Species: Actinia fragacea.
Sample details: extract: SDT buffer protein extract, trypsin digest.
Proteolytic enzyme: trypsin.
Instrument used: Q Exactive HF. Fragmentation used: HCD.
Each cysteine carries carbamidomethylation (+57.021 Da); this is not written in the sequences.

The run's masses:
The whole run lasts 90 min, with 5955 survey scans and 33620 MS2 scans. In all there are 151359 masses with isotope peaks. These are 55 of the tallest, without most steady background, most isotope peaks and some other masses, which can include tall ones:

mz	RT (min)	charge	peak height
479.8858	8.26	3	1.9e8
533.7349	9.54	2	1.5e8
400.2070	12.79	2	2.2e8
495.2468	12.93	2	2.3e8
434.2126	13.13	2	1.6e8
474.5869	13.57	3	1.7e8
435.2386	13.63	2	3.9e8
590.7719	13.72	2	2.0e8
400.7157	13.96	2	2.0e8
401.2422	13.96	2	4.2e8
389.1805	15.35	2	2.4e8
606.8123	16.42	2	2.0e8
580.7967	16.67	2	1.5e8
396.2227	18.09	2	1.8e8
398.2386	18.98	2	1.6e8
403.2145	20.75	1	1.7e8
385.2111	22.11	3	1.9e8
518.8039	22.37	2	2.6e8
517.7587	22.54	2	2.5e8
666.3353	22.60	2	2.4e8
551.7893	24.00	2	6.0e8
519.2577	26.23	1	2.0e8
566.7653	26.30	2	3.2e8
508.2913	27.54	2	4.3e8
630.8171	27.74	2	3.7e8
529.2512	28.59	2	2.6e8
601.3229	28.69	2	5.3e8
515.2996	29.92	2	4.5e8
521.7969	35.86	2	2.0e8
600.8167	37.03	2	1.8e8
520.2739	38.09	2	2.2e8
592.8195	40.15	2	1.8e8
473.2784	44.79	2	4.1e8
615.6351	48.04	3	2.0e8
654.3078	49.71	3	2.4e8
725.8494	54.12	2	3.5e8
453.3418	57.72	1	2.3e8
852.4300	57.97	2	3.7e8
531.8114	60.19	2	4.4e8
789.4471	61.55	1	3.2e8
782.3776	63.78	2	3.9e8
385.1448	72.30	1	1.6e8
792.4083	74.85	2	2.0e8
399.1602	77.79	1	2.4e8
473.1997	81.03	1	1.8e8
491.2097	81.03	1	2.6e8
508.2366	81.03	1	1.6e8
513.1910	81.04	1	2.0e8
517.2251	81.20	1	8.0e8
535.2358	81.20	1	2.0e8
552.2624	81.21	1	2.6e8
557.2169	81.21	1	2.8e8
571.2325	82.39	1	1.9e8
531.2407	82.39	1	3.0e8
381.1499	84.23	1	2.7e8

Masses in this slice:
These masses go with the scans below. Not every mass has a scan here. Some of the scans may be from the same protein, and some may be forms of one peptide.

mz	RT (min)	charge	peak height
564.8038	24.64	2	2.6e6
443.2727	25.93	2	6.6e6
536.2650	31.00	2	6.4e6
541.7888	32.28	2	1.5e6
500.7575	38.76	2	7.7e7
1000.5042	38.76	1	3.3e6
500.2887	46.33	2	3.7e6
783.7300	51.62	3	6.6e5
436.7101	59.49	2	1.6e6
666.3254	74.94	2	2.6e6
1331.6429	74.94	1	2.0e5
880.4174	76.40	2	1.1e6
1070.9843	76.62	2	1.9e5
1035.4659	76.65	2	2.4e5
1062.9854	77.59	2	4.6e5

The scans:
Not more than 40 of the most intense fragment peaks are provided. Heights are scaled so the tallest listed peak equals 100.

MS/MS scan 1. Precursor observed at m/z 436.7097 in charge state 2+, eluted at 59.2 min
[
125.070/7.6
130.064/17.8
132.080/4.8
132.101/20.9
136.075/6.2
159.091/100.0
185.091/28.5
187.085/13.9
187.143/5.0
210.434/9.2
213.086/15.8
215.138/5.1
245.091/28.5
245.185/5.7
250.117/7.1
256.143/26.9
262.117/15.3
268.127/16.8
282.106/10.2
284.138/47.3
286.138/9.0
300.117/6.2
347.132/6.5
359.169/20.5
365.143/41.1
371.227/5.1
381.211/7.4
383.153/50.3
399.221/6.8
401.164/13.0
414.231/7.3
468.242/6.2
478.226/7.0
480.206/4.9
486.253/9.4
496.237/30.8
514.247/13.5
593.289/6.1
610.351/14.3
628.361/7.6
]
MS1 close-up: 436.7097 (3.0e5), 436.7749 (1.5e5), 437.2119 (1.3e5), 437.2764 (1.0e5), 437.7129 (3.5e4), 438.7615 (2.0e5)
Proposed sequence: DPSTIPWG (0.98)
Peak assignments:
  159.091 imm. W
  185.091 a2
  187.143 internal TI-28
  213.086 b2
  215.138 internal TI
  256.143 internal PW-28
  262.117 y2
  268.127 internal PST-18
  282.106 b3-18
  284.138 internal PW
  286.138 internal PST
  300.117 b3
  359.169 y3
  383.153 b4-18
  399.221 internal PSTI
  401.164 b4
  486.253 a5
  496.237 b5-18
  514.247 b5
  593.289 b6-18

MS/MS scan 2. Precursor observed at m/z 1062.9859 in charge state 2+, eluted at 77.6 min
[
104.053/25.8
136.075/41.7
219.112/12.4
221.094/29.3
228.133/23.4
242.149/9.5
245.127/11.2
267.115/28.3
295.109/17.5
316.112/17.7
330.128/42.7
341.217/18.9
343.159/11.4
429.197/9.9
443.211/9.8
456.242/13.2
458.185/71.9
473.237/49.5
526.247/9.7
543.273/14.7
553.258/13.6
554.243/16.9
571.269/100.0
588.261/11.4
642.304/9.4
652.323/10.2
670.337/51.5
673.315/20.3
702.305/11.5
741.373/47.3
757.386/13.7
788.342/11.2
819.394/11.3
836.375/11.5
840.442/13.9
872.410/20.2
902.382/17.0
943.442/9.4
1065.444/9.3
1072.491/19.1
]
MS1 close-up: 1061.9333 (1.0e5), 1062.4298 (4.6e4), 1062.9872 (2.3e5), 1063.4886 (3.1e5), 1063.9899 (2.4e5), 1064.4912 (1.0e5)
Proposed sequence: DDVQLVAVNDPFLDAEYMA (0.90)
Peak assignments:
  104.053 imm. M
  136.075 imm. Y
  221.094 y2
  228.133 internal VQ
  242.149 internal QL
  245.127 internal PF
  267.115 internal YM-28
  295.109 internal YM
  316.112 internal DAE
  330.128 b3
  341.217 internal VQL
  343.159 internal DVQ
  429.197 internal LDAE
  456.242 internal DVQL
  458.185 b4
  473.237 internal DPFL
  543.273 a5
  553.258 b5-18
  554.243 b5-17
  571.269 b5
  652.323 b6-18
  670.337 b6
  673.315 internal PFLDAE
  741.373 b7
  840.442 b8

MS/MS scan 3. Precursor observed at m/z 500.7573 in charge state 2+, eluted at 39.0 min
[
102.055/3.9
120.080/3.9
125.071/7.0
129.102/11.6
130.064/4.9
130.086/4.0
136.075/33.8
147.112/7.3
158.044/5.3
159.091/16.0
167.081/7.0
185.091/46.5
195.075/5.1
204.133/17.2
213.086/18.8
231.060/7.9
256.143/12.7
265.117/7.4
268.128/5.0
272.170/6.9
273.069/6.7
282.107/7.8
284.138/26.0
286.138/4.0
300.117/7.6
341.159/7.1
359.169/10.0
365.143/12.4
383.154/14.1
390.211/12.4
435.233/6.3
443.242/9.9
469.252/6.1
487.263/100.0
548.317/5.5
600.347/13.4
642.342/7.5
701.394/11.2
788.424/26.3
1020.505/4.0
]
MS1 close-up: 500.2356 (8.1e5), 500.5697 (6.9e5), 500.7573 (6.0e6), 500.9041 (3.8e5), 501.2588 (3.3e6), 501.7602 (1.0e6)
Against scan 1, the neutral mass is about 128.10 Da heavier. Recurring here: that scan's b2 and b3. Shifted by that mass: scan 1's y2 to 390.211 (y3 here), y3 to 487.263 (y4 here).
Proposed sequence: DPSTIPWGK (0.99)
Peak assignments:
  129.102 y1-18
  130.086 y1-17
  147.112 y1
  159.091 imm. W
  185.091 a2
  195.075 b2-18
  204.133 y2
  213.086 b2
  256.143 internal PW-28
  268.128 internal PST-18
  282.107 b3-18
  284.138 internal PW
  286.138 internal PST
  300.117 b3
  341.159 internal PWG
  383.154 b4-18
  390.211 y3
  443.242 y8(2+)
  469.252 y4-18
  487.263 y4
  600.347 y5
  701.394 y6
  788.424 y7

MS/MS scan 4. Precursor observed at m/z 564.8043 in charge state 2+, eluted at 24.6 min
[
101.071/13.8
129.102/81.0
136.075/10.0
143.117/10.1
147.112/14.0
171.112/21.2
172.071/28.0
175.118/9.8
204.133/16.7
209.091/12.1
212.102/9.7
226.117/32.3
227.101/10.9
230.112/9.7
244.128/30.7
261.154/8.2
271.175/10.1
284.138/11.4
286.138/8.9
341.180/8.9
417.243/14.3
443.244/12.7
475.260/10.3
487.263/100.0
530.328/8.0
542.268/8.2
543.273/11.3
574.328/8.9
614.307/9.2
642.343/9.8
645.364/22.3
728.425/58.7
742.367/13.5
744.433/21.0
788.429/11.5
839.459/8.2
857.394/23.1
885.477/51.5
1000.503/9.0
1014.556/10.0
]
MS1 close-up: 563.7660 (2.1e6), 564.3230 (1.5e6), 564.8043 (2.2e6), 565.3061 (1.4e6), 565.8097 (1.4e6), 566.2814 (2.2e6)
Compared with scan 3, this peptide measures about 128.09 Da heavier. Shared peaks include that scan's y1, y2, y4, y7 and y8(2+). Moved by the same mass: that scan's b2 to 341.180 (b3 here).
Proposed sequence: KDPSTIPWGK (0.99)
Peak assignments:
  129.102 y1-18
  147.112 y1
  204.133 y2
  226.117 b2-18
  227.101 b2-17
  244.128 b2
  286.138 internal PST
  341.180 b3
  443.244 y8(2+)
  487.263 y4
  642.343 b6
  788.429 y7
  885.477 y8
  1000.503 y9

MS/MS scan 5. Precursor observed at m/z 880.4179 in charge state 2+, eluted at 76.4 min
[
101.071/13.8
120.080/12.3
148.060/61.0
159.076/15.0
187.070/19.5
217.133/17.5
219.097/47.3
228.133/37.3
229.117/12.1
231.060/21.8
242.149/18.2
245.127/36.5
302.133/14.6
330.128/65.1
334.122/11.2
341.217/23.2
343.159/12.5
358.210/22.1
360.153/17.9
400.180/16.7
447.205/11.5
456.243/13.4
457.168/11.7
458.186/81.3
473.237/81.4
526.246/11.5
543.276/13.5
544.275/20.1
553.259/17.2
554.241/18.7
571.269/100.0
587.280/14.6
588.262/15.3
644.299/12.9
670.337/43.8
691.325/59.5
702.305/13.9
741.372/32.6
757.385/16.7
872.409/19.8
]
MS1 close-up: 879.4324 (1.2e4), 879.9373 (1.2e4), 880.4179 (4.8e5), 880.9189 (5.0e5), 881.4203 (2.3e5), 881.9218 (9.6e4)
Compared with scan 2, this peptide measures about 365.14 Da lighter. The peaks in common include scan 2's b3, b4, b5, b6 and b7.
Proposed sequence: DDVQLVAVNDPFLDAE (0.99)
Peak assignments:
  101.071 imm. Q
  120.080 imm. F
  148.060 y1
  159.076 internal DA-28
  187.070 internal DA
  217.133 internal PF-28
  219.097 y2
  228.133 internal VQ
  229.117 internal LD
  231.060 b2
  242.149 internal QL
  245.127 internal PF
  302.133 a3
  330.128 b3
  334.122 y3
  341.217 internal VQL
  343.159 internal DVQ
  358.210 internal PFL
  360.153 internal DPF
  400.180 internal AVND
  447.205 y4
  456.243 internal DVQL
  458.186 b4
  473.237 internal DPFL
  543.276 a5
  544.275 internal PFLDA
  553.259 b5-18
  554.241 b5-17
  571.269 b5
  670.337 b6
  691.325 y6
  741.372 b7

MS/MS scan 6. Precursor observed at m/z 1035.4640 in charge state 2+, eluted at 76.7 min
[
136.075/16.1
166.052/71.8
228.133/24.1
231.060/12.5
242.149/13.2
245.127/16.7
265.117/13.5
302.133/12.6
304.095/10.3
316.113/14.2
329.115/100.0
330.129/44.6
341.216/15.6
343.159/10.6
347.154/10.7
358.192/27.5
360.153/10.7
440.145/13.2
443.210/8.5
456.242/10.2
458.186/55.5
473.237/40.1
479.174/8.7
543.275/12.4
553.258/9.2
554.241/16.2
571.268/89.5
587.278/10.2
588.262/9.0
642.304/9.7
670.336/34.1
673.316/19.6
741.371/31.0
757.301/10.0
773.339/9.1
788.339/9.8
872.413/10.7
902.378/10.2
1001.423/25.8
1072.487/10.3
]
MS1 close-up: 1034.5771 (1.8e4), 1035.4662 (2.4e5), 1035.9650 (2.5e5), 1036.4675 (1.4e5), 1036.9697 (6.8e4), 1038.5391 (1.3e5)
Relative to scan 2, the neutral mass is about 55.04 Da lighter. Shared peaks include that scan's b3, b4, b5, b6 and b7. Shifted by that mass: scan 2's y2 to 166.052 (y1 here).
Proposed sequence: DDVQLVAVNDPFLDAEYM[Oxidation] (0.99)
Peak assignments:
  136.075 imm. Y
  166.052 y1
  228.133 internal VQ
  231.060 b2
  242.149 internal QL
  245.127 internal PF
  265.117 y2-64
  302.133 a3
  316.113 internal DAE
  329.115 y2
  330.129 b3
  341.216 internal VQL
  343.159 internal DVQ
  360.153 internal DPF
  440.145 y3-18
  456.242 internal DVQL
  458.186 b4
  473.237 internal DPFL
  479.174 internal DAEY
  543.275 a5
  553.258 b5-18
  554.241 b5-17
  571.268 b5
  670.336 b6
  673.316 internal PFLDAE
  741.371 b7
  757.301 y6
  1001.423 y8

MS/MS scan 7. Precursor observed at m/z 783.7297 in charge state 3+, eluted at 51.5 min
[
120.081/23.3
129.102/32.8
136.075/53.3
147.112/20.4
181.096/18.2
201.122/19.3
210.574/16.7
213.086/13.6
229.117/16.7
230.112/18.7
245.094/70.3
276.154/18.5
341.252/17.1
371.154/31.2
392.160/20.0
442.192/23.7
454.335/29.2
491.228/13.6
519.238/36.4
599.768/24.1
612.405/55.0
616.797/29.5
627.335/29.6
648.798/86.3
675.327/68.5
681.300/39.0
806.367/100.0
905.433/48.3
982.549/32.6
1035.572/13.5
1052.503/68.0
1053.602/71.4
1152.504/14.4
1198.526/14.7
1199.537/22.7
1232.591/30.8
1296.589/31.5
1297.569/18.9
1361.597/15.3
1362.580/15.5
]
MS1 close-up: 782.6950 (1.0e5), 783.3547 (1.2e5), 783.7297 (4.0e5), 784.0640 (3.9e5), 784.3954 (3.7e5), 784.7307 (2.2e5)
Proposed sequence: KVIISAPSADAPM[Oxidation]FVMGVNEEK (0.99)
Peak assignments:
  120.081 imm. F
  129.102 y1-18
  147.112 y1
  201.122 internal IS
  245.094 internal PM[Oxidation]
  276.154 y2
  341.252 b3
  371.154 internal PSAD
  392.160 internal PM[Oxidation]F
  442.192 internal PSADA
  454.335 b4
  491.228 internal PM[Oxidation]FV
  519.238 y4
  612.405 b6
  616.797 y11-64(2+)
  648.798 y11(2+)
  675.327 y6
  806.367 y7
  905.433 y8
  982.549 b10
  1035.572 b11-18
  1052.503 y9
  1199.537 y10
  1232.591 y11-64
  1296.589 y11

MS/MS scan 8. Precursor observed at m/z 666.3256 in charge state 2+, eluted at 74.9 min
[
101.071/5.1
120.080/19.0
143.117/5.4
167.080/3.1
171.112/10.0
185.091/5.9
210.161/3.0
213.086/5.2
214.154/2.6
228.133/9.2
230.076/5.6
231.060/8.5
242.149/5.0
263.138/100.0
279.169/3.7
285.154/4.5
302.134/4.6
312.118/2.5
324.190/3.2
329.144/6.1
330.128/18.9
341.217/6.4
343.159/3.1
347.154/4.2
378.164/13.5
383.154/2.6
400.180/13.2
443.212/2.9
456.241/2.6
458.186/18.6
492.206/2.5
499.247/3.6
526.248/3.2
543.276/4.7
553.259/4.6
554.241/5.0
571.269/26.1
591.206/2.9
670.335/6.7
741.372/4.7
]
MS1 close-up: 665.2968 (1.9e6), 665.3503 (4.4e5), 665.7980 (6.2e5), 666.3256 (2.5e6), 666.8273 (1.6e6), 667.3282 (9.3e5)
Against scan 5, the neutral mass is about 428.18 Da lighter. Recurring here: scan 5's b2, b3, b4, b5, b6 and b7. Moved by the same mass: scan 5's y6 to 263.138 (y2 here).
Proposed sequence: DDVQLVAVNDPF (0.99)
Peak assignments:
  101.071 imm. Q
  120.080 imm. F
  143.117 internal VA-28
  171.112 internal VA
  185.091 internal DP-28
  213.086 internal DP
  214.154 internal QL-28
  228.133 internal VQ
  230.076 internal ND
  231.060 b2
  242.149 internal QL
  263.138 y2
  285.154 internal AVN
  302.134 a3
  312.118 b3-18
  329.144 internal VND
  330.128 b3
  341.217 internal VQL
  343.159 internal DVQ
  378.164 y3
  400.180 internal AVND
  456.241 internal DVQL
  458.186 b4
  492.206 y4
  543.276 a5
  553.259 b5-18
  554.241 b5-17
  571.269 b5
  670.335 b6
  741.372 b7

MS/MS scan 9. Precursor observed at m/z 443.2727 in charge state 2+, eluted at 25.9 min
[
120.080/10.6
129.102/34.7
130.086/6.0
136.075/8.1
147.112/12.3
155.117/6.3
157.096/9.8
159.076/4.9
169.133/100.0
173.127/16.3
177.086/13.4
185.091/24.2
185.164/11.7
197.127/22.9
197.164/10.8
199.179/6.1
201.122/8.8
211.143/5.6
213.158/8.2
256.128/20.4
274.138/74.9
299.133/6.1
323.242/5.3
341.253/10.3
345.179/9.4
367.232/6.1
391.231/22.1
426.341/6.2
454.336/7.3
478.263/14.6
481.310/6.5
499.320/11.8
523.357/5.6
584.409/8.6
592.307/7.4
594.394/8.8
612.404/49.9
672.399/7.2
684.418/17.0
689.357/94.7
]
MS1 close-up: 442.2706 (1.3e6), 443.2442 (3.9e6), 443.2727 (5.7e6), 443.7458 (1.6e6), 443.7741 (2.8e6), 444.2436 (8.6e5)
Against scan 7, this peptide measures about 1463.64 Da lighter. Shared peaks include scan 7's b3, b4 and b6.
Proposed sequence: KVIISAPSA (0.99)
Peak assignments:
  159.076 y2-18
  177.086 y2
  211.143 b2-17
  256.128 y3-18
  274.138 y3
  323.242 b3-18
  341.253 b3
  345.179 y4
  426.341 a4
  454.336 b4
  523.357 b5-18
  584.409 a6
  594.394 b6-18
  612.404 b6

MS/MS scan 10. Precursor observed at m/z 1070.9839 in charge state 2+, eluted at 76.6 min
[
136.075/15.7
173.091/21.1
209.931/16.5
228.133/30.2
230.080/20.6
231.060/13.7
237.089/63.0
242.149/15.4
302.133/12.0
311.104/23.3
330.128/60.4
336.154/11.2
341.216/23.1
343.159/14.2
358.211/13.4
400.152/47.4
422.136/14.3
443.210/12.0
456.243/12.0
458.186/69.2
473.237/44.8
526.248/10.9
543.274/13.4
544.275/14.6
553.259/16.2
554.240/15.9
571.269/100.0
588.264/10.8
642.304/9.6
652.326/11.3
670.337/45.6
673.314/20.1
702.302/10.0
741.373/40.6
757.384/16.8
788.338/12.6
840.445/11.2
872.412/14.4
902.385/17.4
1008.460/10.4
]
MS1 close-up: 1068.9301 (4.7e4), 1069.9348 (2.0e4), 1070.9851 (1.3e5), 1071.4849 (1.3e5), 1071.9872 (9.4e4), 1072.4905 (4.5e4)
Relative to scan 2, this peptide measures about 16.00 Da heavier. Shared peaks include that scan's b3, b4, b5, b6, b7 and b8. Moved by the same mass: that scan's y2 to 237.089.
Proposed sequence: DDVQLVAVNDPFLDAEYM[Oxidation]A (0.99)
Peak assignments:
  136.075 imm. Y
  173.091 y2-64
  228.133 internal VQ
  231.060 b2
  237.089 y2
  242.149 internal QL
  302.133 a3
  311.104 internal YM[Oxidation]
  330.128 b3
  336.154 y3-64
  341.216 internal VQL
  343.159 internal DVQ
  358.211 internal PFL
  400.152 y3
  456.243 internal DVQL
  458.186 b4
  473.237 internal DPFL
  543.274 a5
  544.275 internal PFLDA
  553.259 b5-18
  554.240 b5-17
  571.269 b5
  652.326 b6-18
  670.337 b6
  673.314 internal PFLDAE
  741.373 b7
  840.445 b8
  1008.460 y9-64

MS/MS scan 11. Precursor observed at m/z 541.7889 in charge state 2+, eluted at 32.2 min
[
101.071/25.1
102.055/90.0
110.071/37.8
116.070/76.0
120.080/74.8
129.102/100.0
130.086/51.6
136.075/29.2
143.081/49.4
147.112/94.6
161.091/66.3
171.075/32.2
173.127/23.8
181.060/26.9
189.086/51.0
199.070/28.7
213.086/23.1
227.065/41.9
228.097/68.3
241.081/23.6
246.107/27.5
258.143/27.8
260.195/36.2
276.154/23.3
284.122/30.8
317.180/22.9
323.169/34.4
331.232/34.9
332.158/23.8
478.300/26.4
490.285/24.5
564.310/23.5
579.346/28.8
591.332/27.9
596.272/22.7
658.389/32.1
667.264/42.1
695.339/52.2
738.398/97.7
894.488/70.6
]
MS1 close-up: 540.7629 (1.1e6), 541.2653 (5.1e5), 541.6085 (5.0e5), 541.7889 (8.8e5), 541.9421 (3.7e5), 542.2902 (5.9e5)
Proposed sequence: STGVFTTIEK (0.99)
Peak assignments:
  102.055 imm. E
  120.080 imm. F
  129.102 y1-18
  130.086 y1-17
  147.112 y1
  161.091 a2
  171.075 b2-18
  189.086 b2
  228.097 b3-18
  246.107 b3
  258.143 y2-18
  276.154 y2
  490.285 y4
  591.332 y5
  738.398 y6
  894.488 y8

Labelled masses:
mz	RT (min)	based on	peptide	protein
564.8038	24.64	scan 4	KDPSTIPWGK	Glyceraldehyde-3-phosphate dehydrogenase (A0A6P8I9T7)
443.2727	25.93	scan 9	KVIISAPSA	Glyceraldehyde-3-phosphate dehydrogenase (A0A6P8I9T7)
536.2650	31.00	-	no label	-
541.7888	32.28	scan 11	STGVFTTIEK	Glyceraldehyde-3-phosphate dehydrogenase (A0A6P8I9T7)
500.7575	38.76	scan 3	DPSTIPWGK	Glyceraldehyde-3-phosphate dehydrogenase (A0A6P8I9T7)
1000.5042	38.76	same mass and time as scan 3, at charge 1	DPSTIPWGK	Glyceraldehyde-3-phosphate dehydrogenase (A0A6P8I9T7)
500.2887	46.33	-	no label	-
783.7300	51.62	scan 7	KVIISAPSADAPM[Oxidation]FVMGVNEEK	Glyceraldehyde-3-phosphate dehydrogenase (A0A6P8I9T7)
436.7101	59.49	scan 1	DPSTIPWG	Glyceraldehyde-3-phosphate dehydrogenase (A0A6P8I9T7)
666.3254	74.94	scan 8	DDVQLVAVNDPF	Glyceraldehyde-3-phosphate dehydrogenase (A0A6P8I9T7)
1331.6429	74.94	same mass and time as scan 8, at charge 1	DDVQLVAVNDPF	Glyceraldehyde-3-phosphate dehydrogenase (A0A6P8I9T7)
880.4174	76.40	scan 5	DDVQLVAVNDPFLDAE	Glyceraldehyde-3-phosphate dehydrogenase (A0A6P8I9T7)
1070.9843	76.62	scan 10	DDVQLVAVNDPFLDAEYM[Oxidation]A	Glyceraldehyde-3-phosphate dehydrogenase (A0A6P8I9T7)
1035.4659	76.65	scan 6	DDVQLVAVNDPFLDAEYM[Oxidation]	Glyceraldehyde-3-phosphate dehydrogenase (A0A6P8I9T7)
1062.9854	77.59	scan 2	DDVQLVAVNDPFLDAEYMA	Glyceraldehyde-3-phosphate dehydrogenase (A0A6P8I9T7)

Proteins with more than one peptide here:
- Scans 1, 2, 3, 4, 5, 6, 7, 8, 9, 10 and 11: 10 peptides of Glyceraldehyde-3-phosphate dehydrogenase (LOC116300146, A0A6P8I9T7, Actinia tenebrosa). These scans cover residues 25-43, 79-88, 97-106 and 117-138 of its 335 residues.